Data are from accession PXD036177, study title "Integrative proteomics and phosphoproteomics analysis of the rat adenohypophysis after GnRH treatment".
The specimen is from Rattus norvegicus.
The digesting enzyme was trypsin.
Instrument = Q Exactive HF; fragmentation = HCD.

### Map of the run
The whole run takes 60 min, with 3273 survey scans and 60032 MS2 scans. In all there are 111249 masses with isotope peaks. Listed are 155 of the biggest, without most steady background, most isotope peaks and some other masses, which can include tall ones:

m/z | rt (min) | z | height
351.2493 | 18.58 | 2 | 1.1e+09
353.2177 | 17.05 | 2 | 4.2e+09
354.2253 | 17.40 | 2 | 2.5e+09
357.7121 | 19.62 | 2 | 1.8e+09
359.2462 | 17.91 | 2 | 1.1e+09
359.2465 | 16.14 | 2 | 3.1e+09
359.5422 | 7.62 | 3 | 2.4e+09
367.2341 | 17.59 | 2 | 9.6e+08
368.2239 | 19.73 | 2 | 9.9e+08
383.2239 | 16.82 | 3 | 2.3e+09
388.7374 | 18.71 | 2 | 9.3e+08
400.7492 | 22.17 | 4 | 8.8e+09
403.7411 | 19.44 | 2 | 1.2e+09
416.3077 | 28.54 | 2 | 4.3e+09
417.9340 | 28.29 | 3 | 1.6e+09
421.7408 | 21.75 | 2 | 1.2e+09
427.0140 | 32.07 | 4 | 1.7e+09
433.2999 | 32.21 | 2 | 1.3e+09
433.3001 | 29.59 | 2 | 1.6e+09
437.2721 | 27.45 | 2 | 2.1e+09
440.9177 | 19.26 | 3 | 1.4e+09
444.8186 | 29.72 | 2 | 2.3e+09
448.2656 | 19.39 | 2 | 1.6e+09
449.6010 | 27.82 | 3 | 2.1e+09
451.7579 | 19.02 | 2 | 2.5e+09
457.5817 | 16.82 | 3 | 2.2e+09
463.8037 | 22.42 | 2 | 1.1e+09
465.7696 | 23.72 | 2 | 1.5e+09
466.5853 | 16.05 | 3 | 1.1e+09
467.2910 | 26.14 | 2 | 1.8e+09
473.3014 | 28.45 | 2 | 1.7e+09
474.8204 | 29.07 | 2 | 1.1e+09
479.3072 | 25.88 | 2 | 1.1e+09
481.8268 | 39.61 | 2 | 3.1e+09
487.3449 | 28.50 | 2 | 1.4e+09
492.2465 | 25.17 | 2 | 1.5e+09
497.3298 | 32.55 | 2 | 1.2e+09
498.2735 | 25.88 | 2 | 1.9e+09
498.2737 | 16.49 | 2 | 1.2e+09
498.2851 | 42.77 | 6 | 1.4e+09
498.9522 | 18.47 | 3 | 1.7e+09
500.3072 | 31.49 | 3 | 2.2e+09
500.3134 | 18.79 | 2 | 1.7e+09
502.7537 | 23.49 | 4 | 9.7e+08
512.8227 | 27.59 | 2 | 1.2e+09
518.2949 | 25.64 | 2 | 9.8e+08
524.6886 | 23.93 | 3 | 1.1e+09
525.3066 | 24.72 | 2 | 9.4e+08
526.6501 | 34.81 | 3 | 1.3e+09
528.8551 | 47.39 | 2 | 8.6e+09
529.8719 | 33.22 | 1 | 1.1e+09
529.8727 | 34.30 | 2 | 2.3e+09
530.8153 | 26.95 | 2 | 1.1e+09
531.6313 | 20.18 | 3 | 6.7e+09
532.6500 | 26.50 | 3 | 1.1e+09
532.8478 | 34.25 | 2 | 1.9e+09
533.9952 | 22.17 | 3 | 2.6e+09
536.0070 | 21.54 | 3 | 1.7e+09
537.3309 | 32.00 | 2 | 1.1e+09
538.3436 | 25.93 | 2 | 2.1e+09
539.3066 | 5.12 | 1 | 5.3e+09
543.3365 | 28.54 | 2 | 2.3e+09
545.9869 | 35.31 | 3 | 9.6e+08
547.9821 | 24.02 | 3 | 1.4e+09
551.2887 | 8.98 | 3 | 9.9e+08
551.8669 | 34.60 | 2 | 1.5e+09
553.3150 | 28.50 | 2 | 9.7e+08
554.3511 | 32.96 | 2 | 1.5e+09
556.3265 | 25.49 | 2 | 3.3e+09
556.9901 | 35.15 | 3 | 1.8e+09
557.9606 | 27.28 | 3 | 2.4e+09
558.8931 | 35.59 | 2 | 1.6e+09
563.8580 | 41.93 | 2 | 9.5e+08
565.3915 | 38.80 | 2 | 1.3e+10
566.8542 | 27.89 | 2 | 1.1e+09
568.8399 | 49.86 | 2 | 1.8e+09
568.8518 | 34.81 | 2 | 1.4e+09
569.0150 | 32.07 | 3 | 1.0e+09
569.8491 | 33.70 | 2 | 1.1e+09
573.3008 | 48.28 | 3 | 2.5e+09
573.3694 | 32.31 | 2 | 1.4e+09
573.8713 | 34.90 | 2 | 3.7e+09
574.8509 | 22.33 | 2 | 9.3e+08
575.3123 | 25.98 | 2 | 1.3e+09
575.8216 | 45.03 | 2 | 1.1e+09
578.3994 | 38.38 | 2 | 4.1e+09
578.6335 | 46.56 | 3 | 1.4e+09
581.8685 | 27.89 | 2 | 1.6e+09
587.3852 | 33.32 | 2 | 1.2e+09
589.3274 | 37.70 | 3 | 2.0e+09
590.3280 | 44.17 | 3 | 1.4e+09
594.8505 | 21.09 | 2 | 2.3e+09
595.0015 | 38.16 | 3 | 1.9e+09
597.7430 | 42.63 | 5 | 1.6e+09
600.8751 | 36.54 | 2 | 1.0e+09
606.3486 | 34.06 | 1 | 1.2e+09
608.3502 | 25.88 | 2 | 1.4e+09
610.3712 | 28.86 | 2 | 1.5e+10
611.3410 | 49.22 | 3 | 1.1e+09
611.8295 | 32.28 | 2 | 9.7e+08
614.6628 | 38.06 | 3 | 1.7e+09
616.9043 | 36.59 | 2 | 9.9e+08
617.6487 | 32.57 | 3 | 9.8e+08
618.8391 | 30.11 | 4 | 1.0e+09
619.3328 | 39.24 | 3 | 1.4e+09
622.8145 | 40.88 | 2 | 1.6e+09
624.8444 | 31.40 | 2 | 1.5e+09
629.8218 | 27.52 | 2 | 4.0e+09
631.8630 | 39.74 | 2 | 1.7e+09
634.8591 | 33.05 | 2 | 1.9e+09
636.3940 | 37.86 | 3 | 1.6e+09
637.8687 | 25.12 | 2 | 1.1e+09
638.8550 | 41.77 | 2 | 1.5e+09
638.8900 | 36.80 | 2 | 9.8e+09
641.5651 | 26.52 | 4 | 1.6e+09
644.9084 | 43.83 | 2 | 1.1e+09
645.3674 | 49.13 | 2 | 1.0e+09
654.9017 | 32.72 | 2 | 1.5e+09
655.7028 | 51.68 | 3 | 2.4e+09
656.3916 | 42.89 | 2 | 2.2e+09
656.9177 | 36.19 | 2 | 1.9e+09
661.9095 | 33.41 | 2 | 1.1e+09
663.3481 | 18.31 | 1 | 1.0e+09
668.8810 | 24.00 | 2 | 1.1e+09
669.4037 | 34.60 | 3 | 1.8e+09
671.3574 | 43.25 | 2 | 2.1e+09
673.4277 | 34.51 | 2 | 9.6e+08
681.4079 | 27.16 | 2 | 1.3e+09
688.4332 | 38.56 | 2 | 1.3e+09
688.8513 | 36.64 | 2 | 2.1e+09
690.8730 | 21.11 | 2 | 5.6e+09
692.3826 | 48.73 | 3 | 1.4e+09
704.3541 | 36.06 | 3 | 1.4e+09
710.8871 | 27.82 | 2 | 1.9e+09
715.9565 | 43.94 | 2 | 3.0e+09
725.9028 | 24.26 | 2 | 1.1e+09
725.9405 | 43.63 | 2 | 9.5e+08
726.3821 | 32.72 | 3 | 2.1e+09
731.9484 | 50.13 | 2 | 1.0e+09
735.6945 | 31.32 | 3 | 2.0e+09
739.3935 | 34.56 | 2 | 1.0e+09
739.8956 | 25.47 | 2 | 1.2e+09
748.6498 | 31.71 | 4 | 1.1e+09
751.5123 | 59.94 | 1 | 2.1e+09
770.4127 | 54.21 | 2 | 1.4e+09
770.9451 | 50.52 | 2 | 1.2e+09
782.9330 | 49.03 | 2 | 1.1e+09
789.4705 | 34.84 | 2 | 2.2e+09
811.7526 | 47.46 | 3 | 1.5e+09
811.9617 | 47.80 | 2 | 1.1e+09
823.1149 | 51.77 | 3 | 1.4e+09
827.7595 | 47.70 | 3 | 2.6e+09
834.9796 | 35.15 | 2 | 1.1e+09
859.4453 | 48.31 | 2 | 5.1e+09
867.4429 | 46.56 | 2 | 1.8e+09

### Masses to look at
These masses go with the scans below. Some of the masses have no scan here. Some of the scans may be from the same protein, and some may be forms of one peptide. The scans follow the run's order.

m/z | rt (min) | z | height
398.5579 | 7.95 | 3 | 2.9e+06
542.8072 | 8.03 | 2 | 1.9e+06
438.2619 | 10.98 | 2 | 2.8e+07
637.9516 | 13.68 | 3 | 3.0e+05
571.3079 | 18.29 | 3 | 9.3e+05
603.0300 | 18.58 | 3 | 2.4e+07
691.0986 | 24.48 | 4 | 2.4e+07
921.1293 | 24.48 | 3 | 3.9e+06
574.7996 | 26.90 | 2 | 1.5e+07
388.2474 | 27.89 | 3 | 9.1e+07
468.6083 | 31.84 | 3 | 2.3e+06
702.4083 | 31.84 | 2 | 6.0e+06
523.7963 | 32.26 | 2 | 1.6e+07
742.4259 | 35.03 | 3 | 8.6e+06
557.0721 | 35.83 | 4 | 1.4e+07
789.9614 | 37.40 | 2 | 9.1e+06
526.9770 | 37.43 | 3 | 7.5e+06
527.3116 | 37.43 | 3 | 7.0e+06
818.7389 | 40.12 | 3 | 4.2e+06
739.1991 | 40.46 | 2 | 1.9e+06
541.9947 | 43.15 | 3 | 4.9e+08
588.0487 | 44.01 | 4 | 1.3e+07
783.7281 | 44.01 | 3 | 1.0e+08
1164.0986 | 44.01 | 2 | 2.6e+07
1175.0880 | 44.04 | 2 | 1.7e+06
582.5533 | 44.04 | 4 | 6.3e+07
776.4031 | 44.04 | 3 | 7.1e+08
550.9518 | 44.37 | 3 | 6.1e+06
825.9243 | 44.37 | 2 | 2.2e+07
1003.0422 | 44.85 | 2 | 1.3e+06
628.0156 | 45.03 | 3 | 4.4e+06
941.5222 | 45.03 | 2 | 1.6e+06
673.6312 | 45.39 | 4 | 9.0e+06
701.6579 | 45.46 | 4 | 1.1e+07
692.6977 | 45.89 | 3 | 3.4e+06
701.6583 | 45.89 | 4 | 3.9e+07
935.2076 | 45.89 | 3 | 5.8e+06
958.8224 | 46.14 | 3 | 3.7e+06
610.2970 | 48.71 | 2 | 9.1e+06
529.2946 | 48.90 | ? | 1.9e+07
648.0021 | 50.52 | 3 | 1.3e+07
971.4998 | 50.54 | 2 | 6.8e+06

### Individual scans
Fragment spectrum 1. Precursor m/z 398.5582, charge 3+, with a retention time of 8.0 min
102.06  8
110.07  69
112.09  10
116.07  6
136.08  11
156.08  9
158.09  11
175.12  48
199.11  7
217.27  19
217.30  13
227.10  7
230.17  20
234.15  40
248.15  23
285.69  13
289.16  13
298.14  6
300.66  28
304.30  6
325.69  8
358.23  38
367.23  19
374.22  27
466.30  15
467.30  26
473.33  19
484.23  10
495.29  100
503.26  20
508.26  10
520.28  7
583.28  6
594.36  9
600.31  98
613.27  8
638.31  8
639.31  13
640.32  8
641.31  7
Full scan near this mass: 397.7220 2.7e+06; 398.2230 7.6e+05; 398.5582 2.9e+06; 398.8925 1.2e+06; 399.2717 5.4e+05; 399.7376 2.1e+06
Top hit: [TMT6plex]-QHVPEAQR [0.99]
Protein: Intraflagellar transport protein 172 homolog (Ift172, Q9JKU3)
Peak annotations: 102.06 (E immonium); 110.07 (H immonium); 112.09 (R-NH3 immonium); 158.09 (y1-NH3); 175.12 (y1); 199.11 (int. PE-CO); 227.10 (int. PE); 230.17 (tag ion); 248.15 (b2++); 298.14 (int. PEA); 300.66 (y5++); 358.23 (b1); 374.22 (y3); 467.30 (a2); 495.29 (b2); 503.26 (y4); 583.28 (y5-NH3); 594.36 (b3); 600.31 (y5)

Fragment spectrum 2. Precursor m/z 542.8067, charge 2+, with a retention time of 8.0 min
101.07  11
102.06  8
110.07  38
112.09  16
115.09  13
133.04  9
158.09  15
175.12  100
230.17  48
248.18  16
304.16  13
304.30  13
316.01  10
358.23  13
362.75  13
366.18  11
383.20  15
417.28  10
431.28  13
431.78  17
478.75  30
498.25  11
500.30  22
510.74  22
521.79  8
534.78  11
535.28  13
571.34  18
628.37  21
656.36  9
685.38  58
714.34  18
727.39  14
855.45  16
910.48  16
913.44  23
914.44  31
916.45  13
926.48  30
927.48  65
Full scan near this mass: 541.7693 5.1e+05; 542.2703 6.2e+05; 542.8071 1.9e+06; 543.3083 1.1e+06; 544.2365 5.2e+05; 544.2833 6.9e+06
Top hit: [TMT6plex]-GAAAAGGPQR [0.99]
Protein: BTB (POZ) domain containing 1 (Btbd1, Q5RKI2)
Peak annotations: 101.07 (Q immonium); 112.09 (R-NH3 immonium); 158.09 (y1-NH3); 175.12 (y1); 230.17 (tag ion); 358.23 (b2); 383.20 (y3-NH3); 500.30 (b4); 571.34 (b5); 628.37 (b6); 656.36 (y7); 685.38 (b7); 727.39 (y8); 910.48 (b9)

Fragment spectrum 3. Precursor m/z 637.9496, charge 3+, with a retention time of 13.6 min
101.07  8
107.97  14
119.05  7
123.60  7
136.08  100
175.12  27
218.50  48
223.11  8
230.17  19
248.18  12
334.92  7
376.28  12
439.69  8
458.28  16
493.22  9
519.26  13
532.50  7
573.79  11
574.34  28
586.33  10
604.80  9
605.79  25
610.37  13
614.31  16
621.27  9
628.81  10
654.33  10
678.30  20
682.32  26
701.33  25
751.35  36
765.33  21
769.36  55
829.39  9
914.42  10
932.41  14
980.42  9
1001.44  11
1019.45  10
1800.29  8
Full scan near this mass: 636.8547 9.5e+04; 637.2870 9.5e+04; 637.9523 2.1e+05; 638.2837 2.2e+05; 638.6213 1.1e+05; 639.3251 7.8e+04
Top hit: [TMT6plex]-DSSYSYSQSGQGM[Oxidation]NR [0.99]
Protein: BAG cochaperone 4 (Bag4, A0ABZ3NN99)
Peak annotations: 101.07 (Q immonium); 136.08 (Y immonium); 175.12 (y1); 230.17 (tag ion); 493.22 (y4); 519.26 (b3); 621.27 (y5); 654.33 (a4); 678.30 (y6); 682.32 (b4); 701.33 (y7-CH4SO); 751.35 (b5-H2O); 765.33 (y7); 769.36 (b5); 829.39 (y8-CH4SO); 914.42 (b6-H2O); 932.41 (b6); 980.42 (y9); 1001.44 (b7-H2O); 1019.45 (b7)

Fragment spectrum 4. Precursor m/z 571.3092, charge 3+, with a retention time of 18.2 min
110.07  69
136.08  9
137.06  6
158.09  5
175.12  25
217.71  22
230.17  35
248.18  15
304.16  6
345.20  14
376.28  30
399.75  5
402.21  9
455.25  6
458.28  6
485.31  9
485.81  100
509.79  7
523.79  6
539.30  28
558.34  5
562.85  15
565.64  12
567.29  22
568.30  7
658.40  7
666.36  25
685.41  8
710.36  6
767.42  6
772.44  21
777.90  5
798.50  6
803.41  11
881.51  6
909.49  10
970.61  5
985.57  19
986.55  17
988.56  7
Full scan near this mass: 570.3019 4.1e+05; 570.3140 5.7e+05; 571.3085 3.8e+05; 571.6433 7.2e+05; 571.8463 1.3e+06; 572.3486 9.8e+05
Top hit: [TMT6plex]-SVLENHHVSAAYR [0.99]
Protein: Phosphodiesterase (Pde1a, A0A8I5Y792)
Peak annotations: 110.07 (H immonium); 136.08 (Y immonium); 158.09 (y1-NH3); 175.12 (y1); 230.17 (tag ion); 402.21 (y7++); 455.25 (b6++); 523.79 (b7++); 565.64 (parent-NH3+++); 567.29 (y5); 658.40 (b4); 666.36 (y6); 772.44 (b5); 803.41 (y7); 881.51 (a6); 909.49 (b6)

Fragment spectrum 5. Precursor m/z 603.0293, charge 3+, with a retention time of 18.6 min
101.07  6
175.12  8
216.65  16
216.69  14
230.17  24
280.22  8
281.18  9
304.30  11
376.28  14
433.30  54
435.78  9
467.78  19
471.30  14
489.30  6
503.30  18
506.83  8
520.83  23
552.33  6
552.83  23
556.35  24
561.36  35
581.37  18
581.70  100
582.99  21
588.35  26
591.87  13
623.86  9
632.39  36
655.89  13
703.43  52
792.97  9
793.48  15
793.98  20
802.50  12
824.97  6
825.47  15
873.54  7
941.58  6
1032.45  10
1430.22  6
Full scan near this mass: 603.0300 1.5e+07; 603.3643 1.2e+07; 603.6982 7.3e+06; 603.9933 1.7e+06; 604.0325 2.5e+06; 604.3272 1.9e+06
Top hit: [TMT6plex]-K[TMT6plex]AM[Oxidation]EAVAAQGK[TMT6plex] [0.99]
Protein: Phosphoglycerate mutase 1 (Pgam1, P25113) (or a close relative)
Peak annotations: 101.07 (Q immonium); 230.17 (tag ion); 281.18 (y3++); 376.28 (y1); 433.30 (y2); 467.78 (b4++); 503.30 (b5++); 552.83 (b6++); 561.36 (y3); 581.70 (parent-CH4SO+++); 588.35 (b7++); 623.86 (b8++); 632.39 (y4); 703.43 (y5); 802.50 (y6); 873.54 (y7); 941.58 (b5-CH4SO)

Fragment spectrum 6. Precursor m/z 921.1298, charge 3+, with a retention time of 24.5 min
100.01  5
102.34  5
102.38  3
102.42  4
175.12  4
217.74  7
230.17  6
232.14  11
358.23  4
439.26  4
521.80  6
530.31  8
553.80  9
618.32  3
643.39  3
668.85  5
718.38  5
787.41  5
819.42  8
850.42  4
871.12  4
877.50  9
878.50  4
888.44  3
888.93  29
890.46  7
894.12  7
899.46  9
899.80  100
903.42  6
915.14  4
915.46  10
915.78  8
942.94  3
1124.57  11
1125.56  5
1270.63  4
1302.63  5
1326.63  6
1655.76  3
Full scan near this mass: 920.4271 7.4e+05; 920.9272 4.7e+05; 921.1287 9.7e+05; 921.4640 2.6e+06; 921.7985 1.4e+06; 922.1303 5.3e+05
Top hit: [TMT6plex]-QM[Oxidation]EK[TMT6plex]DETVSDC[Carbamidomethyl]SPHIANIGR [0.99]
Protein: F-actin-capping protein subunit beta (Capzb, Q5XI32)
Peak annotations: 175.12 (y1); 230.17 (tag ion); 232.14 (y2); 358.23 (b1); 439.26 (y8++); 530.31 (y5); 553.80 (b5++); 618.32 (b6++); 643.39 (y6); 668.85 (b7++); 718.38 (b8++); 819.42 (b10++); 877.50 (y8); 899.80 (parent-CH4SO+++); 915.46 (parent-NH3+++); 942.94 (b12++); 1124.57 (y10); 1326.63 (y12)

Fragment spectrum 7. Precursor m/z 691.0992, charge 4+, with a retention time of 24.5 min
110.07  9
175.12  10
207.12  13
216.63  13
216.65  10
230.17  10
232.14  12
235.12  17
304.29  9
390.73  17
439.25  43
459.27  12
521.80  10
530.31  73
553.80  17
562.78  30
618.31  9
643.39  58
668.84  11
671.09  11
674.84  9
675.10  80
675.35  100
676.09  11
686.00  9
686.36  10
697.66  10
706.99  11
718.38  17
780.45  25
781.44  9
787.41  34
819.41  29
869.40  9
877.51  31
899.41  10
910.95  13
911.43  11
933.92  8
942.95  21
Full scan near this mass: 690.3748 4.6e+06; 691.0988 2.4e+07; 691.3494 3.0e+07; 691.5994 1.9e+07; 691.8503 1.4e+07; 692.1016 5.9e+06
Same neutral mass as scan 6, at another charge and at about the same time. Shared peaks include that scan's b10++, b12++, y1, y2, y5, y6, y8 and y8++.
Top hit: [TMT6plex]-QM[Oxidation]EK[TMT6plex]DETVSDC[Carbamidomethyl]SPHIANIGR [0.99]
Protein: F-actin-capping protein subunit beta (Capzb, Q5XI32)
Peak annotations: 110.07 (H immonium); 175.12 (y1); 207.12 (int. PH-CO); 230.17 (tag ion); 232.14 (y2); 235.12 (int. PH); 390.73 (y7++); 439.25 (y8++); 459.27 (y4); 530.31 (y5); 553.80 (b5++); 562.78 (y10++); 618.31 (b6++); 643.39 (y6); 668.84 (b7++); 675.10 (parent-CH4SO++++); 675.35 (parent-CH4SO++++ M+1); 706.99 (b14+++); 718.38 (b8++); 780.45 (y7); 819.41 (b10++); 877.51 (y8); 899.41 (b11++); 933.92 (b12-H2O++); 942.95 (b12++)

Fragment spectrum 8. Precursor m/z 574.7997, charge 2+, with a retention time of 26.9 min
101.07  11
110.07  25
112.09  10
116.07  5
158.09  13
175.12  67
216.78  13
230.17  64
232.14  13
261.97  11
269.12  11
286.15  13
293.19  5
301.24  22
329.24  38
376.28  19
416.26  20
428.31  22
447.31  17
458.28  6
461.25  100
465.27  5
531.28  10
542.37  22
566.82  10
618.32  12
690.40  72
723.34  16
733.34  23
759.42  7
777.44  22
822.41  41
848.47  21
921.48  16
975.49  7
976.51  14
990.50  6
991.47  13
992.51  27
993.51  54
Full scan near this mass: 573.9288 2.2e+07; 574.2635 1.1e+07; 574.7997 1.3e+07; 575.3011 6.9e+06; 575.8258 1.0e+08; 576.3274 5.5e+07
Top hit: [TMT6plex]-WDSDLQR [0.95]
Protein: Phosphatidylinositol glycan anchor biosynthesis, class T (Pigt, A0A8I6GIH3)
Peak annotations: 101.07 (Q immonium); 112.09 (R-NH3 immonium); 158.09 (y1-NH3); 175.12 (y1); 230.17 (tag ion); 286.15 (y2-NH3); 416.26 (y3); 531.28 (b2); 618.32 (b3); 733.34 (b4)

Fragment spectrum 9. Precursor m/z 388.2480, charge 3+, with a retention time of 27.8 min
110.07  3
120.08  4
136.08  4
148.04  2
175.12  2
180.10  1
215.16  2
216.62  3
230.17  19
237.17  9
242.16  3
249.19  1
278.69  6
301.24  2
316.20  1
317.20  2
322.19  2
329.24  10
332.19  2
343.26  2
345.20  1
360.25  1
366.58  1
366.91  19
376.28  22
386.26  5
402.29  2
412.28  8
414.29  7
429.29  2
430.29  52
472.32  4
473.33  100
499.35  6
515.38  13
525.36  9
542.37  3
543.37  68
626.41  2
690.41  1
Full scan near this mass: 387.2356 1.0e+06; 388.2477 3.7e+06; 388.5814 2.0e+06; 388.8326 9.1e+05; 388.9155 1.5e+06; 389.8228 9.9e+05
Top hit: [TMT6plex]-SILAGDK[TMT6plex] selected as M+1 [0.25] / [TMT6plex]-LSTSAPK[TMT6plex] selected as M+1 [0.15]
Peak annotations (best match): 230.17 (tag ion); 317.20 (b1); 376.28 (y1); 402.29 (a2); 412.28 (b2-H2O); 430.29 (b2); 515.38 (a3); 525.36 (b3-H2O); 543.37 (b3)

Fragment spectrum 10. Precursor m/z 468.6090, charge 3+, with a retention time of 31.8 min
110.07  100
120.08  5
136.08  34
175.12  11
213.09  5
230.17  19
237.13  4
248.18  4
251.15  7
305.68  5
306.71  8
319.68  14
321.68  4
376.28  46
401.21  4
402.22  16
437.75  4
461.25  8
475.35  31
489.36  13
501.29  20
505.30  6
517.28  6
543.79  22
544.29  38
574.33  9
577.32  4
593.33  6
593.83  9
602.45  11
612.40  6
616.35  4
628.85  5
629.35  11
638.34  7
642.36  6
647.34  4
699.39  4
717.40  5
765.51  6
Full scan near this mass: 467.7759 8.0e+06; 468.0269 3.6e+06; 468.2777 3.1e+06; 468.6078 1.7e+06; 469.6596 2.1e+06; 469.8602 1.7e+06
Top hit: [TMT6plex]-GETVTILAQSR [0.90]
Protein: Tight junction protein 2 (Tjp2, A0ABK0LFN1)
Peak annotations: 175.12 (y1); 230.17 (tag ion); 461.25 (y4); 517.28 (b3); 574.33 (y5); 616.35 (b4); 699.39 (b5-H2O); 717.40 (b5)

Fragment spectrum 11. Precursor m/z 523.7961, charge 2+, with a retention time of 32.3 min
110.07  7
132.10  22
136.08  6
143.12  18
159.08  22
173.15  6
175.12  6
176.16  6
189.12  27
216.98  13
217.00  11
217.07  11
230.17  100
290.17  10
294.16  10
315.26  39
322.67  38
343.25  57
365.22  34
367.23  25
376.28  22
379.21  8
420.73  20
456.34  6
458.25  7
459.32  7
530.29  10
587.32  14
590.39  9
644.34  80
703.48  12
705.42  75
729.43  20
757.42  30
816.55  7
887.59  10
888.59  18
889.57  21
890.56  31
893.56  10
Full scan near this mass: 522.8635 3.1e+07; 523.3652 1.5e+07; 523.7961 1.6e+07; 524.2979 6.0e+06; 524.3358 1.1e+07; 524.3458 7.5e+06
Top hit: [TMT6plex]-HYGGLTGL [0.99]
Protein: Phosphoglycerate mutase 1 (Pgam1, P25113) (or a close relative)
Peak annotations: 110.07 (H immonium); 132.10 (y1); 136.08 (Y immonium); 189.12 (y2); 230.17 (tag ion); 290.17 (y3); 322.67 (b4++); 367.23 (b1); 379.21 (b5++); 420.73 (b6-H2O++); 458.25 (b7++); 530.29 (b2); 587.32 (b3); 644.34 (b4); 729.43 (a5); 757.42 (b5)

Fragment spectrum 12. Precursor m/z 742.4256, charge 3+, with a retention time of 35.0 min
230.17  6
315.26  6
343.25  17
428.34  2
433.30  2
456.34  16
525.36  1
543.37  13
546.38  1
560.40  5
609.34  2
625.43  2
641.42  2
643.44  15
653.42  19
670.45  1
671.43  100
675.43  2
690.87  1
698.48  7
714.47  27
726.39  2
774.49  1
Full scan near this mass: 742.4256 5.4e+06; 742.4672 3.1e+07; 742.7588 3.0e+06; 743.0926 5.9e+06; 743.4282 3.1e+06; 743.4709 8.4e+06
Top hit: [TMT6plex]-K[TMT6plex]LENC[Carbamidomethyl]NYAVELGK[TMT6plex] [0.50] / [TMT6plex]-K[TMT6plex]IENC[Carbamidomethyl]NYAVELGK[TMT6plex] [0.40]
Protein: Plastin-3 (Pls3, Q63598)
Peak annotations (best match): 230.17 (tag ion); 433.30 (y2); 546.38 (y3); 609.34 (b6++); 675.43 (y4); 690.87 (b7++); 726.39 (b8++); 774.49 (y5)

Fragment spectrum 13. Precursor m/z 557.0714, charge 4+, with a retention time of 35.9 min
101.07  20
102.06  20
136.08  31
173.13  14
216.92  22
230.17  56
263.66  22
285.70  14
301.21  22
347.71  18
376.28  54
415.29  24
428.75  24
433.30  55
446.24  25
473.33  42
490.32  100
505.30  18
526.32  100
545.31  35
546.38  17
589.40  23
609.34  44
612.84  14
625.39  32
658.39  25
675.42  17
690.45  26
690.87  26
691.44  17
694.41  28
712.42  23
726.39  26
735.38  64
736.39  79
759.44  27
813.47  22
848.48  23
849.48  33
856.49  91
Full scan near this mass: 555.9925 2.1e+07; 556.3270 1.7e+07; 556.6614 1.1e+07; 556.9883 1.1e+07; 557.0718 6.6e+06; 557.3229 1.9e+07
Top hit: [TMT6plex]-K[TMT6plex]LENC[Carbamidomethyl]NYAVELGK[TMT6plex] [0.55] / [TMT6plex]-K[TMT6plex]IENC[Carbamidomethyl]NYAVELGK[TMT6plex] [0.45]
Protein: Plastin-3 (Pls3, Q63598)
Peak annotations (best match): 102.06 (E immonium); 136.08 (Y immonium); 230.17 (tag ion); 376.28 (y1); 415.29 (y2-H2O); 433.30 (y2); 546.38 (y3); 609.34 (b6++); 658.39 (y4-NH3); 675.42 (y4); 690.87 (b7++); 726.39 (b8++)
Likely interfering peptide: [TMT6plex]-APQVSTPTLVEAAR, 3+, precursor 556.99. Ions: 446.24 (y4); 526.32 (b3); 545.31 (y5); 625.39 (b4); 712.42 (b5); 759.44 (y7); 813.47 (b6); 856.49 (y8)

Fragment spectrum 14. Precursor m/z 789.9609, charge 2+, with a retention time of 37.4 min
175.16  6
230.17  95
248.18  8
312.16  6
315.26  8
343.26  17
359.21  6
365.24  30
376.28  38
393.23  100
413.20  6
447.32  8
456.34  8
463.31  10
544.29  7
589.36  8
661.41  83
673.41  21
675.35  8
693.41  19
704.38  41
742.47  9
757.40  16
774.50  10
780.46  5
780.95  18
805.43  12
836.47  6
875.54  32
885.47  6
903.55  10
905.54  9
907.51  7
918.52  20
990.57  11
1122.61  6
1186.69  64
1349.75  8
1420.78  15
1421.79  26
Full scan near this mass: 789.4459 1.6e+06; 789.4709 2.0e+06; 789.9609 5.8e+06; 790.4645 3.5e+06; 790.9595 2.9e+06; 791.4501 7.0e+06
Top hit: [TMT6plex]-YPVDTLPTSK[TMT6plex] [0.99]
Protein: Lysocardiolipin acyltransferase 1 (Lclat1, A0ABK0LNG8)
Peak annotations: 230.17 (tag ion); 312.16 (int. PVD); 365.24 (a1); 376.28 (y1); 393.23 (b1); 413.20 (int. PVDT); 463.31 (y2); 589.36 (b3); 661.41 (y4); 704.38 (b4); 774.50 (y5); 780.95 (parent-H2O++); 805.43 (b5); 875.54 (y6); 918.52 (b6); 990.57 (y7); 1186.69 (y9)

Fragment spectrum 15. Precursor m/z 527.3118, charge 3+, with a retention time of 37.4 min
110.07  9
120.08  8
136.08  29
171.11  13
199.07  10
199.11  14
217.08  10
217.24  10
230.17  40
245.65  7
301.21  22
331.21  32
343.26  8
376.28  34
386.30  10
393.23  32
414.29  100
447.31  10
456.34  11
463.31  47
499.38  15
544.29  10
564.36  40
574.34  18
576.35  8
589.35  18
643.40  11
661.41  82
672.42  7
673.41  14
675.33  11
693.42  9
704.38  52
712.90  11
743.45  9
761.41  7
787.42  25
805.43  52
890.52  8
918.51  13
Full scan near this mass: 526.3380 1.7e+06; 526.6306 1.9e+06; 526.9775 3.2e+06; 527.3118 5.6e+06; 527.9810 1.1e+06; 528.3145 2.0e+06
Top hit: [TMT6plex]-YPVDTLPTSK[TMT6plex] selected as M+1 [0.99]
Protein: Lysocardiolipin acyltransferase 1 (Lclat1, A0ABK0LNG8)
Peak annotations: 136.08 (Y immonium); 171.11 (int. PT-CO); 199.07 (int. DT-H2O); 199.11 (int. PT); 217.08 (int. DT); 230.17 (tag ion); 331.21 (y4++); 376.28 (y1); 393.23 (b1); 463.31 (y2); 564.36 (y3); 589.35 (b3); 643.40 (y4-H2O); 661.41 (y4); 704.38 (b4); 787.42 (b5-H2O); 805.43 (b5); 890.52 (a6); 918.51 (b6)

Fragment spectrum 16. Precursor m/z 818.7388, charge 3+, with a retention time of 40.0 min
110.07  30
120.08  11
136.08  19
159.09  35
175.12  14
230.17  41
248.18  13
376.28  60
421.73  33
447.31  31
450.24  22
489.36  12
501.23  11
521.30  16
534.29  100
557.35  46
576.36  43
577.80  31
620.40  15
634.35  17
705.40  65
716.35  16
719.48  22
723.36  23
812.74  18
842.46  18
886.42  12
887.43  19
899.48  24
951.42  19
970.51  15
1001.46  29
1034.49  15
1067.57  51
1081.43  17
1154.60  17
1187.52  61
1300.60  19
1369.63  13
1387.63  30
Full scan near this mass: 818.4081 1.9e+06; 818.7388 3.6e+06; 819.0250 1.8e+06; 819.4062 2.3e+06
Top hit: [TMT6plex]-FSGW[Oxidation]YDADLSPAGHEEAK[TMT6plex] [0.90]
Protein: Phosphoglycerate mutase 1 (Pgam1, P25113)
Peak annotations: 110.07 (H immonium); 120.08 (F immonium); 136.08 (Y immonium); 159.09 (W immonium); 230.17 (tag ion); 376.28 (y1); 421.73 (y5++); 447.31 (y2); 450.24 (y6++); 521.30 (b3); 534.29 (y8++); 576.36 (y3); 577.80 (y9++); 634.35 (y10++); 705.40 (y4); 723.36 (b4); 812.74 (parent-H2O+++); 842.46 (y5); 886.42 (b5); 899.48 (y6); 970.51 (y7); 1001.46 (b6); 1067.57 (y8); 1154.60 (y9); 1187.52 (b8); 1300.60 (b9); 1369.63 (b10-H2O); 1387.63 (b10)

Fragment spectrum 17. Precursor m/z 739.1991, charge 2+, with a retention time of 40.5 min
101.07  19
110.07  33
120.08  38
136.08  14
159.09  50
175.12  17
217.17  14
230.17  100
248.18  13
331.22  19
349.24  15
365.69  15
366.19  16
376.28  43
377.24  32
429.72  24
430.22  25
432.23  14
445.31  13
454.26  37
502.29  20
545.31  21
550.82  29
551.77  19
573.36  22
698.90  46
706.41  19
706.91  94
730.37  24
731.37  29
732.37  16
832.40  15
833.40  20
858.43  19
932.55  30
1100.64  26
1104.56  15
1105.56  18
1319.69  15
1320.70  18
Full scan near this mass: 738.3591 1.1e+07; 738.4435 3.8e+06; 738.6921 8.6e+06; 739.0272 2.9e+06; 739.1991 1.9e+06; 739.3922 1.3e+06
Top hit: unidentified

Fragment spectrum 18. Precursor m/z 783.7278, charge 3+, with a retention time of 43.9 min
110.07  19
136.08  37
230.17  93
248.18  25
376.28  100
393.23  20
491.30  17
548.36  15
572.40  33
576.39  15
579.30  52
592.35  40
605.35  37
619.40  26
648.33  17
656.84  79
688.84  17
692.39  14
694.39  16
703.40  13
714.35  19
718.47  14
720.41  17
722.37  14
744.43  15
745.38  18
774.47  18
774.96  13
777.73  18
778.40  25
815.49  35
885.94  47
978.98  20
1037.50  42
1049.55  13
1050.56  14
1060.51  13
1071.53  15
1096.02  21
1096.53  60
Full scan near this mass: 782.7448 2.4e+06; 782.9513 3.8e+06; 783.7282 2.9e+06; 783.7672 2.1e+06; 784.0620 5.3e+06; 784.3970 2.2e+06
Top hit: [TMT6plex]-YADLTEDQLPSC[Carbamidomethyl]ESLK[TMT6plex], carrying a sodium ion in place of a proton (+21.982 Da) at an undetermined site [0.90]
Protein: Phosphoglycerate mutase 1 (Pgam1, P25113)
Peak annotations: 136.08 (Y immonium); 230.17 (tag ion); 376.28 (y1); 393.23 (b1); 576.39 (y3); 579.30 (b3); 648.33 (y9-NH3++); 656.84 (y9++); 692.39 (b4); 714.35 (y10++); 777.73 (parent-H2O+++); 885.94 (y13++); 978.98 (y15++); 1037.50 (b7); 1071.53 (y7)

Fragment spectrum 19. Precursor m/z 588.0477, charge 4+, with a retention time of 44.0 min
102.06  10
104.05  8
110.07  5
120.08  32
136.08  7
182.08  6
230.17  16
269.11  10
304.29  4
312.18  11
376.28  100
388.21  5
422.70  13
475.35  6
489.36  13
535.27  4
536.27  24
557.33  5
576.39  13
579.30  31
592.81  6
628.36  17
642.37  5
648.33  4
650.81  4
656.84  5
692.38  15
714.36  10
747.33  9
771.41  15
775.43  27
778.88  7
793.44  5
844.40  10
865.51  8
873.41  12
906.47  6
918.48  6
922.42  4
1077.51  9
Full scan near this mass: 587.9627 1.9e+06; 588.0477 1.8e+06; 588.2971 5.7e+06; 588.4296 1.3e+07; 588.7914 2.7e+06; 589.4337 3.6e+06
Top hit: unassigned

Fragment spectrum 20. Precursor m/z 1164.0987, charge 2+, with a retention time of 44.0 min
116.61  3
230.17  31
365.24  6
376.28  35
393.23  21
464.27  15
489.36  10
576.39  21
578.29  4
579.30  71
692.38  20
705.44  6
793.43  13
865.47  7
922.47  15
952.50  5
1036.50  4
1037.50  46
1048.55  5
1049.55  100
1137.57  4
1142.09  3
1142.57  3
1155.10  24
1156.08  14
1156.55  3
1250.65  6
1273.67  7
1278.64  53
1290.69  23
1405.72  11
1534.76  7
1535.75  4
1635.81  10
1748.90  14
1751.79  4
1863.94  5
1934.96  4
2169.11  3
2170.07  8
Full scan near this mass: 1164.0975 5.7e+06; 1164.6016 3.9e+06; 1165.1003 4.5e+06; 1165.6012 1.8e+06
Against scan 18, this peptide measures about 21.98 Da lighter. Recurring here: scan 18's b1, b3, b4, b7, y1 and y3. Moved by the same mass: that scan's y7 to 1049.55.
Top hit: [TMT6plex]-YADLTEDQLPSC[Carbamidomethyl]ESLK[TMT6plex] [0.99]
Protein: Phosphoglycerate mutase 1 (Pgam1, P25113)
Peak annotations: 230.17 (tag ion); 365.24 (a1); 376.28 (y1); 393.23 (b1); 464.27 (b2); 489.36 (y2); 576.39 (y3); 579.30 (b3); 692.38 (b4); 705.44 (y4); 793.43 (b5); 865.47 (y5); 922.47 (b6); 952.50 (y6); 1037.50 (b7); 1049.55 (y7); 1155.10 (parent-H2O++); 1250.65 (a9); 1273.67 (y9-NH3); 1278.64 (b9); 1290.69 (y9); 1405.72 (y10); 1534.76 (y11); 1635.81 (y12); 1748.90 (y13); 1751.79 (b13); 1863.94 (y14); 1934.96 (y15)

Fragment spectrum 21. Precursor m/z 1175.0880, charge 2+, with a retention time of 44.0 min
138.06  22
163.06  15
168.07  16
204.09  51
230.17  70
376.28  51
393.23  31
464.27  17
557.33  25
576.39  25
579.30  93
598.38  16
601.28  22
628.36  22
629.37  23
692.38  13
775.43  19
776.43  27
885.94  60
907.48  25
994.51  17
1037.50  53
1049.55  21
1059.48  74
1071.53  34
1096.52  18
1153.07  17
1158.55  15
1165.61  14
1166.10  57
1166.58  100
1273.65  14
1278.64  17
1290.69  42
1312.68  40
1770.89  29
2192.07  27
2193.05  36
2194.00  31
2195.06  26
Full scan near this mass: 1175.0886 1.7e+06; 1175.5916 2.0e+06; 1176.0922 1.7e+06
Same neutral mass as scan 18, at another charge and at about the same time. A modification may sit on another residue here, which would move the fragments between the two sites. Recurring here: scan 18's b1, b3, b4, y1, y3 and y13++.
Top hit: [TMT6plex]-YADLTEDQLPSC[Carbamidomethyl]ESLK[TMT6plex] with a sodium ion in place of a proton (+21.982 Da); the site is not settled [0.90]
Protein: Phosphoglycerate mutase 1 (Pgam1, P25113)
Peak annotations: 230.17 (tag ion); 376.28 (y1); 393.23 (b1); 464.27 (b2); 576.39 (y3); 579.30 (b3); 692.38 (b4); 885.94 (y13++); 1049.55 (y7); 1059.48 (b7); 1166.58 (parent-NH3++); 1290.69 (y9); 1770.89 (y13)

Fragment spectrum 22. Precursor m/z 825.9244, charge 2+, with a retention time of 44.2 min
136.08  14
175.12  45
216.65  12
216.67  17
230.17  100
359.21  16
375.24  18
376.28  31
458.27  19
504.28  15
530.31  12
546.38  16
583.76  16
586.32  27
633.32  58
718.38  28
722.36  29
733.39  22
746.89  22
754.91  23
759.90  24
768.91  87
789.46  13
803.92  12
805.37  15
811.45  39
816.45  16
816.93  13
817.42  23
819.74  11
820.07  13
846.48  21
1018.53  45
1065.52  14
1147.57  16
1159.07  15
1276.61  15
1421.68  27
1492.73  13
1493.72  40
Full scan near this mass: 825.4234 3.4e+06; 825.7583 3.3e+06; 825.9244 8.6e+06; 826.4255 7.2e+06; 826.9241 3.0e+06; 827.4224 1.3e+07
Top hit: [TMT6plex]-PMQFLGDEETVR [0.99]
Protein: Phosphoglycerate mutase 1 (Pgam1, P25113)
Peak annotations: 175.12 (y1); 230.17 (tag ion); 375.24 (y3); 458.27 (b2); 504.28 (y4); 586.32 (b3); 633.32 (y5); 733.39 (b4); 805.37 (y7); 817.42 (parent-NH3++); 846.48 (b5); 1018.53 (b7); 1065.52 (y9); 1147.57 (b8); 1276.61 (b9)

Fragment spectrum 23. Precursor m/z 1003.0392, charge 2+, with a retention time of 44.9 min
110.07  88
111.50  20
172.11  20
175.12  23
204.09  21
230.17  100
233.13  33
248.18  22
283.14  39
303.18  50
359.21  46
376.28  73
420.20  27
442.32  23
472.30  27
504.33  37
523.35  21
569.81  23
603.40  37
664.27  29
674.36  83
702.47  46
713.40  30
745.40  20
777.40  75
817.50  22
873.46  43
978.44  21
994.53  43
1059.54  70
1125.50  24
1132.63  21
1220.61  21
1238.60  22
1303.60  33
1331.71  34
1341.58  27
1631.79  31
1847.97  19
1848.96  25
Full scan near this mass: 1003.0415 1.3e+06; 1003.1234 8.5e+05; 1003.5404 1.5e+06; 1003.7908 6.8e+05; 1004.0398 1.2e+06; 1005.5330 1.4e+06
Top hit: [TMT6plex]-EISDAQWEDVVQK[TMT6plex] [0.99]
Protein: Male-enhanced antigen 1 (Mea1, Q5FVH7)
Peak annotations: 230.17 (tag ion); 359.21 (b1); 376.28 (y1); 472.30 (b2); 504.33 (y2); 603.40 (y3); 674.36 (b4); 702.47 (y4); 745.40 (b5); 817.50 (y5); 873.46 (b6); 994.53 (parent-NH3++); 1059.54 (b7); 1132.63 (y7); 1303.60 (b9); 1331.71 (y9)

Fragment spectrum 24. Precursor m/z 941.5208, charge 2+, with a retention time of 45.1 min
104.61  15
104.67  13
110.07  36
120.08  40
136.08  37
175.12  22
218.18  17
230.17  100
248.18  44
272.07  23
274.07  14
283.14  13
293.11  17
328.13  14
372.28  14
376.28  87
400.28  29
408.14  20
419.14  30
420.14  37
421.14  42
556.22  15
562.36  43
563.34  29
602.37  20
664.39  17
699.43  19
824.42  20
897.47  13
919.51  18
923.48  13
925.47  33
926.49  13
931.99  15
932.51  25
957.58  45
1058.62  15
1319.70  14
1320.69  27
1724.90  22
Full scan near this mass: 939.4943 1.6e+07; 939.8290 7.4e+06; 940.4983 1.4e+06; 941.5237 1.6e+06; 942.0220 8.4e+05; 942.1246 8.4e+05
Top hit: [TMT6plex]-GIYTC[Carbamidomethyl]TPQGIWK[TMT6plex] [0.99]
Protein: Complement C1r subcomponent (C1r, B5DEH7)
Peak annotations: 136.08 (Y immonium); 230.17 (tag ion); 372.28 (a2); 376.28 (y1); 400.28 (b2); 562.36 (y2); 563.34 (b3); 664.39 (b4); 824.42 (b5); 897.47 (a6); 925.47 (b6); 932.51 (parent-H2O++); 957.58 (y6); 1058.62 (y7); 1319.70 (y9); 1320.69 (b10)

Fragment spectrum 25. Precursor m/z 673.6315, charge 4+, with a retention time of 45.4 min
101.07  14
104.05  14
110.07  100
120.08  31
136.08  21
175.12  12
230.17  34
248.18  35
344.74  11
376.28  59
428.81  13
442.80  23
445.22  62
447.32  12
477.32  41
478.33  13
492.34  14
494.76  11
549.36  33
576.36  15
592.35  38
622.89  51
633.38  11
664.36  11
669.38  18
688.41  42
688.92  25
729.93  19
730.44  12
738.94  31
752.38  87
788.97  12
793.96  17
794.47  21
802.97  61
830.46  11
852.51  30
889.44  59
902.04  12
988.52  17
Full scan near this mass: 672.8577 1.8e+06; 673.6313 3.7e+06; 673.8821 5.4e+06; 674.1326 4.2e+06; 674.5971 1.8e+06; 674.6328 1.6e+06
Top hit: [TMT6plex]-K[TMT6plex]TPVVNFMTQVVHC[Carbamidomethyl]DTK[TMT6plex] [0.99]
Protein: Cysteine-rich secretory protein LCCL domain containing 2 (Crispld2, A0A0G2JUW3)
Peak annotations: 101.07 (Q immonium); 104.05 (M immonium); 110.07 (H immonium); 120.08 (F immonium); 230.17 (tag ion); 344.74 (b2++); 376.28 (y1); 442.80 (b4++); 445.22 (y5++); 477.32 (y2); 492.34 (b5++); 494.76 (y6++); 549.36 (b6++); 592.35 (y3); 622.89 (b7++); 669.38 (parent-NH3++++); 688.41 (b8++); 729.93 (b9-H2O++); 738.94 (b9++); 752.38 (y4); 793.96 (b10-H2O++); 794.47 (b10-H2O++ M+1); 802.97 (b10++); 852.51 (b11++); 889.44 (y5); 902.04 (b12++); 988.52 (y6)

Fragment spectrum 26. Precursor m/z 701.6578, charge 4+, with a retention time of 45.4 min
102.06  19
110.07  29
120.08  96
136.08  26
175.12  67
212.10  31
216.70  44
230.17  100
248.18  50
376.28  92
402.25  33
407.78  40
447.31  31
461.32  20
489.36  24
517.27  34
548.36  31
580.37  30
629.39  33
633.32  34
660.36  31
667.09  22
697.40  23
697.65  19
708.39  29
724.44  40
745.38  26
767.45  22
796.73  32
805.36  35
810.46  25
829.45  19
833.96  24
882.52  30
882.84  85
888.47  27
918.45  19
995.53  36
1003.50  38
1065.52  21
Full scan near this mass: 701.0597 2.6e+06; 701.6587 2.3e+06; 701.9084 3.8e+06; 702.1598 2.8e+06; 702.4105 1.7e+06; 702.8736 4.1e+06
Relative to scan 22, this peptide measures about 1152.77 Da heavier. Shared peaks include that scan's y1, y5, y7 and y9.
Top hit: [TMT6plex]-NLK[TMT6plex]PIK[TMT6plex]PMQ[Deamidated]FLGDEETVR [0.80] / [TMT6plex]-NLK[TMT6plex]PIK[TMT6plex]PMQFLGDEETVR selected as M+1 [0.10]
Protein: Phosphoglycerate mutase 1 (Pgam1, P25113)
Peak annotations (best match): 102.06 (E immonium); 120.08 (F immonium); 175.12 (y1); 230.17 (tag ion); 407.78 (b3++); 461.32 (b6+++); 580.37 (b9+++); 629.39 (b10+++); 633.32 (y5); 667.09 (b11+++); 697.40 (parent-NH3++++); 697.65 (parent-NH3++++ M+1); 724.44 (b13+++); 767.45 (b14+++); 805.36 (y7); 810.46 (b15+++); 918.45 (y8); 995.53 (y15++); 1065.52 (y9)

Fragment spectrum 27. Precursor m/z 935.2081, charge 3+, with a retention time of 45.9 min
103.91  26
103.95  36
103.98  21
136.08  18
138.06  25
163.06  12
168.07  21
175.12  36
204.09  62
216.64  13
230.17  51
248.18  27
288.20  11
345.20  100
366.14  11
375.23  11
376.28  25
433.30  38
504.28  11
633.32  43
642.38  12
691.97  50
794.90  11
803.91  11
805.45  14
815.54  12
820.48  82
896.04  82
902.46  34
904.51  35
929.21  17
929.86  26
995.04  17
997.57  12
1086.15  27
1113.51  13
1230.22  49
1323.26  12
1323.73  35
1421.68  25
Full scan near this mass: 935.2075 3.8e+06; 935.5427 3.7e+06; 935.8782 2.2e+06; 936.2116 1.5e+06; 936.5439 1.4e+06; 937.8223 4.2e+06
Against scan 22, this peptide measures about 1152.77 Da heavier. Shared peaks include that scan's y1, y3, y4 and y5.
Top hit: [TMT6plex]-N[Deamidated]LK[TMT6plex]PIK[TMT6plex]PMQFLGDEETVR [0.90]
Protein: Phosphoglycerate mutase 1 (Pgam1, P25113)
Peak annotations: 175.12 (y1); 230.17 (tag ion); 345.20 (b1); 375.23 (y3); 504.28 (y4); 633.32 (y5); 691.97 (b6++); 815.54 (b3); 820.48 (y17+++); 929.21 (parent-H2O+++); 995.04 (y15++); 1086.15 (b13++); 1230.22 (y17++); 1421.68 (y12)

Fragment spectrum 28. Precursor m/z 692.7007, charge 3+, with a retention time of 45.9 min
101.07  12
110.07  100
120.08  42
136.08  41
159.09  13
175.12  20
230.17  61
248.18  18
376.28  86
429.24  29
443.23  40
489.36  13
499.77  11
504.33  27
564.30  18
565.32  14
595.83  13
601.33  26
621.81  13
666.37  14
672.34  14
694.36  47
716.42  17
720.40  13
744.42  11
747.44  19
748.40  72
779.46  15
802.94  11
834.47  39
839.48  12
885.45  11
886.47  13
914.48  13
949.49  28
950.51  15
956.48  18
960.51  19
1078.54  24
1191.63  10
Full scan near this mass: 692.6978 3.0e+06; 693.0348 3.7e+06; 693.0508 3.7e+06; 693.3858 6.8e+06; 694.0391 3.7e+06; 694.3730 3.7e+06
Top hit: [TMT6plex]-WANFHLEN[Deamidated]SGWQK[TMT6plex] [0.90]
Protein: Plastin-3 (Pls3, Q63598)
Peak annotations: 101.07 (Q immonium); 110.07 (H immonium); 120.08 (F immonium); 159.09 (W immonium); 230.17 (tag ion); 376.28 (y1); 443.23 (b5++); 499.77 (b6++); 504.33 (y2); 564.30 (b7++); 601.33 (b3); 621.81 (b8++); 747.44 (y4); 748.40 (b4); 834.47 (y5); 885.45 (b5); 949.49 (y6); 1078.54 (y7); 1191.63 (y8)

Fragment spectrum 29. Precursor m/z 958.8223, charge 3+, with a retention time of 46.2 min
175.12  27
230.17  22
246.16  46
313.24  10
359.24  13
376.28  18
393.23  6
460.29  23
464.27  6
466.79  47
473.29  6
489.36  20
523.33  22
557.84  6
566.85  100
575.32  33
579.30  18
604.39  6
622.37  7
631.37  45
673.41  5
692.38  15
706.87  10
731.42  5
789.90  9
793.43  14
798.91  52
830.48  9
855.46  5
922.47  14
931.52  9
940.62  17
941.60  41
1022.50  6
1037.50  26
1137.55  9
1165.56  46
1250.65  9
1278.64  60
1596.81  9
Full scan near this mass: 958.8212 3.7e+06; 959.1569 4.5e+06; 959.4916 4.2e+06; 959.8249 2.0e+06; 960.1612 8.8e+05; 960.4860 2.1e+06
Relative to scan 20, this peptide measures about 547.26 Da heavier. The peaks in common include scan 20's b1, b2, b3, b4, b5, b6, b7 and b9. Shifted by that mass: scan 20's y7 to 1596.81 (y12 here).
Top hit: [TMT6plex]-YADLTEDQLPSC[Trioxidation]ESLK[TMT6plex]DTIAR [0.85]
Protein: Phosphoglycerate mutase 1 (Pgam1, P25113)
Peak annotations: 175.12 (y1); 230.17 (tag ion); 246.16 (y2); 359.24 (y3); 393.23 (b1); 460.29 (y4); 464.27 (b2); 466.79 (y6++); 473.29 (int. K[TMT6plex]D); 523.33 (y7++); 557.84 (y8-H2O++); 566.85 (y8++); 575.32 (y5); 579.30 (b3); 622.37 (y9-H2O++); 631.37 (y9++); 673.41 (int. SLK[TMT6plex]D); 692.38 (b4); 706.87 (y10++); 789.90 (y12-H2O++); 793.43 (b5); 798.91 (y12++); 855.46 (y13++); 922.47 (b6); 1037.50 (b7); 1165.56 (b8); 1250.65 (a9); 1278.64 (b9); 1596.81 (y12)

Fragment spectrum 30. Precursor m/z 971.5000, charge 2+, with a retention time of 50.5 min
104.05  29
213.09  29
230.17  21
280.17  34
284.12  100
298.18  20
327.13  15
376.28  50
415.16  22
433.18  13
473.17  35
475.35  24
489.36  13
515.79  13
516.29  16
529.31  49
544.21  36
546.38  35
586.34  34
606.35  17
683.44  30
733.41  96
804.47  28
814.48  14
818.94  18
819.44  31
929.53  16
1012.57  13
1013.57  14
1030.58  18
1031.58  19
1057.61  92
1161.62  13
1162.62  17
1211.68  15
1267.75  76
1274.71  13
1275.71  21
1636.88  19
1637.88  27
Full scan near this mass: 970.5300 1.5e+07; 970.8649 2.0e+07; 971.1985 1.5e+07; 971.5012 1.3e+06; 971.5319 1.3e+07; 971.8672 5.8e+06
Top hit: [Acetyl]-SMPDAMPLPGVGEELK[TMT6plex] [0.90]
Protein: Adenosylhomocysteinase-like 1 (Ahcyl1, A0A8L2UQN5)
Peak annotations: 104.05 (M immonium); 230.17 (tag ion); 284.12 (int. PDA); 376.28 (y1); 415.16 (int. MPDA); 473.17 (b4); 489.36 (y2); 529.31 (y8++); 544.21 (b5); 804.47 (y5); 1057.61 (y8); 1267.75 (y10)
Likely interfering peptide: [TMT6plex]-VEGAFPVTMLPGDGVGPELMHAVK[TMT6plex], 3+, precursor 970.53. Ions: 475.35 (y2); 546.38 (y3); 586.34 (b4); 683.44 (y4); 733.41 (b5); 814.48 (y5); 929.53 (b7); 1030.58 (b8); 1161.62 (b9); 1274.71 (b10)

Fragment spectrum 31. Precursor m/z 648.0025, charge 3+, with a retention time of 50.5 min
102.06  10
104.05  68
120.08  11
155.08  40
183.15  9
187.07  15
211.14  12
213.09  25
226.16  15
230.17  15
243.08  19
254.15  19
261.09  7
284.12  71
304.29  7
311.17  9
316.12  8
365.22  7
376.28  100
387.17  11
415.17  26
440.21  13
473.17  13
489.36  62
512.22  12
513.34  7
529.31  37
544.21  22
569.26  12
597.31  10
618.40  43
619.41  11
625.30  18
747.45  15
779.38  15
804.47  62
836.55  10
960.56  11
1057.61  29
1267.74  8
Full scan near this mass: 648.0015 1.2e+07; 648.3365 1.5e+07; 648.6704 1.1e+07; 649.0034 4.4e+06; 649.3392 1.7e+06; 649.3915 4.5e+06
Same neutral mass as scan 30, at another charge and at about the same time. Recurring here: that scan's b4, b5, y1, y2, y5, y8, y8++ and y10.
Top hit: [Acetyl]-SMPDAMPLPGVGEELK[TMT6plex] [0.99]
Protein: Adenosylhomocysteinase-like 1 (Ahcyl1, A0A8L2UQN5)
Peak annotations: 102.06 (a1); 104.05 (M immonium); 155.08 (int. PG); 183.15 (int. PL-CO); 187.07 (int. DA); 211.14 (int. PL); 213.09 (int. PD); 230.17 (tag ion); 243.08 (b2-H2O); 254.15 (int. PGV); 261.09 (b2); 284.12 (int. PDA); 311.17 (int. PGVG); 316.12 (int. GEE); 365.22 (y4-H2O++); 376.28 (y1); 415.17 (int. MPDA); 440.21 (int. PGVGE); 473.17 (b4); 489.36 (y2); 512.22 (int. PDAMP); 529.31 (y8++); 544.21 (b5); 569.26 (int. PGVGEE); 618.40 (y3); 625.30 (int. PDAMPL); 747.45 (y4); 804.47 (y5); 960.56 (y7); 1057.61 (y8); 1267.74 (y10)

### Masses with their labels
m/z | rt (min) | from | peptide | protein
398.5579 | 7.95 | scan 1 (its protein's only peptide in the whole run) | [TMT6plex]-QHVPEAQR | Ift172 (rests on one peptide)
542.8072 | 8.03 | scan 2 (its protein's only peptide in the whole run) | [TMT6plex]-GAAAAGGPQR | Btbd1 (rests on one peptide)
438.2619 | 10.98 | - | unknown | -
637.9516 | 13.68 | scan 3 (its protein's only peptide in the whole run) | [TMT6plex]-DSSYSYSQSGQGM[Oxidation]NR | Bag4 (rests on one peptide)
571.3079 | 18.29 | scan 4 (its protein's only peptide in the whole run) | [TMT6plex]-SVLENHHVSAAYR | Pde1a (rests on one peptide)
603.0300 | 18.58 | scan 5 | [TMT6plex]-K[TMT6plex]AM[Oxidation]EAVAAQGK[TMT6plex] | Pgam1 (or a close relative)
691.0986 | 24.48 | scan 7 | [TMT6plex]-QM[Oxidation]EK[TMT6plex]DETVSDC[Carbamidomethyl]SPHIANIGR | Capzb
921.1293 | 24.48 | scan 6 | [TMT6plex]-QM[Oxidation]EK[TMT6plex]DETVSDC[Carbamidomethyl]SPHIANIGR | Capzb
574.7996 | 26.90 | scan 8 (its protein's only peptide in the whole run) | [TMT6plex]-WDSDLQR | Pigt (rests on one peptide)
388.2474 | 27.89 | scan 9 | [TMT6plex]-SILAGDK[TMT6plex] selected as M+1 (only a guess) | -
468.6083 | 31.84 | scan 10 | [TMT6plex]-GETVTILAQSR | Tjp2
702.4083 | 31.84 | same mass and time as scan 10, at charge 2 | [TMT6plex]-GETVTILAQSR | Tjp2
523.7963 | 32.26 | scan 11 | [TMT6plex]-HYGGLTGL | Pgam1 (or a close relative)
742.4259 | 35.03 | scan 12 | [TMT6plex]-K[TMT6plex]LENC[Carbamidomethyl]NYAVELGK[TMT6plex] (I or L uncertain) | Pls3
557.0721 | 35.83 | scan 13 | [TMT6plex]-K[TMT6plex]LENC[Carbamidomethyl]NYAVELGK[TMT6plex] (I or L uncertain) | Pls3
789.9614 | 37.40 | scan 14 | [TMT6plex]-YPVDTLPTSK[TMT6plex] | Lclat1
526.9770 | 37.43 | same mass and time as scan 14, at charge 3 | [TMT6plex]-YPVDTLPTSK[TMT6plex] | Lclat1
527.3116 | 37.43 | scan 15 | [TMT6plex]-YPVDTLPTSK[TMT6plex] selected as M+1 | Lclat1
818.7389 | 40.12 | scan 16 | [TMT6plex]-FSGW[Oxidation]YDADLSPAGHEEAK[TMT6plex] | Pgam1
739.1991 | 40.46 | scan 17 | unknown | -
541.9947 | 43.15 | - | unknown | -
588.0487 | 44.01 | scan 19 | unknown | -
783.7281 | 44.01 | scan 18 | [TMT6plex]-YADLTEDQLPSC[Carbamidomethyl]ESLK[TMT6plex] plus a sodium ion in place of a proton (+21.982 Da), site not determined | Pgam1
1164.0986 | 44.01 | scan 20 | [TMT6plex]-YADLTEDQLPSC[Carbamidomethyl]ESLK[TMT6plex] | Pgam1
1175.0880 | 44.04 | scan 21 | [TMT6plex]-YADLTEDQLPSC[Carbamidomethyl]ESLK[TMT6plex] + a sodium ion in place of a proton (+21.982 Da) (site open) | Pgam1
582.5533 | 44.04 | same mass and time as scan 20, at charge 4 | [TMT6plex]-YADLTEDQLPSC[Carbamidomethyl]ESLK[TMT6plex] | Pgam1
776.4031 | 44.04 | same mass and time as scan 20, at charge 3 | [TMT6plex]-YADLTEDQLPSC[Carbamidomethyl]ESLK[TMT6plex] | Pgam1
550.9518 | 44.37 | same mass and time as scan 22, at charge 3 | [TMT6plex]-PMQFLGDEETVR | Pgam1
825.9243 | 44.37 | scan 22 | [TMT6plex]-PMQFLGDEETVR | Pgam1
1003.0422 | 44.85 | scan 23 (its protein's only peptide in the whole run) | [TMT6plex]-EISDAQWEDVVQK[TMT6plex] | Mea1 (rests on one peptide)
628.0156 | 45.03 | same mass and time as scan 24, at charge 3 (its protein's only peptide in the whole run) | [TMT6plex]-GIYTC[Carbamidomethyl]TPQGIWK[TMT6plex] | C1r (rests on one peptide)
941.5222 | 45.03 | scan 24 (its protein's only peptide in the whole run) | [TMT6plex]-GIYTC[Carbamidomethyl]TPQGIWK[TMT6plex] | C1r (rests on one peptide)
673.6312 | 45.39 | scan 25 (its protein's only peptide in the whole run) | [TMT6plex]-K[TMT6plex]TPVVNFMTQVVHC[Carbamidomethyl]DTK[TMT6plex] | Crispld2 (rests on one peptide)
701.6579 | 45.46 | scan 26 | [TMT6plex]-NLK[TMT6plex]PIK[TMT6plex]PMQ[Deamidated]FLGDEETVR (uncertain) | Pgam1
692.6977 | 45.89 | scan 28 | [TMT6plex]-WANFHLEN[Deamidated]SGWQK[TMT6plex] | Pls3
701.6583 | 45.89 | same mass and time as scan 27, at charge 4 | [TMT6plex]-N[Deamidated]LK[TMT6plex]PIK[TMT6plex]PMQFLGDEETVR | Pgam1
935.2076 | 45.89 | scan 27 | [TMT6plex]-N[Deamidated]LK[TMT6plex]PIK[TMT6plex]PMQFLGDEETVR | Pgam1
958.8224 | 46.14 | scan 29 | [TMT6plex]-YADLTEDQLPSC[Trioxidation]ESLK[TMT6plex]DTIAR | Pgam1
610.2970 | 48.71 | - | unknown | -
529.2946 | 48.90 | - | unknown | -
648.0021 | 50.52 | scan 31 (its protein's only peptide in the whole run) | [Acetyl]-SMPDAMPLPGVGEELK[TMT6plex] | Ahcyl1 (rests on one peptide)
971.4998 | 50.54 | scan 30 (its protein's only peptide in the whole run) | [Acetyl]-SMPDAMPLPGVGEELK[TMT6plex] | Ahcyl1 (rests on one peptide)

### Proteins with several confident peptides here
- Scans 5, 11, 16, 18, 20, 21, 22, 26, 27 and 29: 7 peptides of Phosphoglycerate mutase 1 (Pgam1, P25113). These scans cover residues 22-39, 91-98, 142-162 and 223-251 of its 254 residues. 2 of the peptides could also come from a close relative.
- Scans 12, 13 and 28: 2 peptides of Plastin-3 (Pls3, Q63598). These scans cover residues 276-288 and 459-471 of its 630 residues.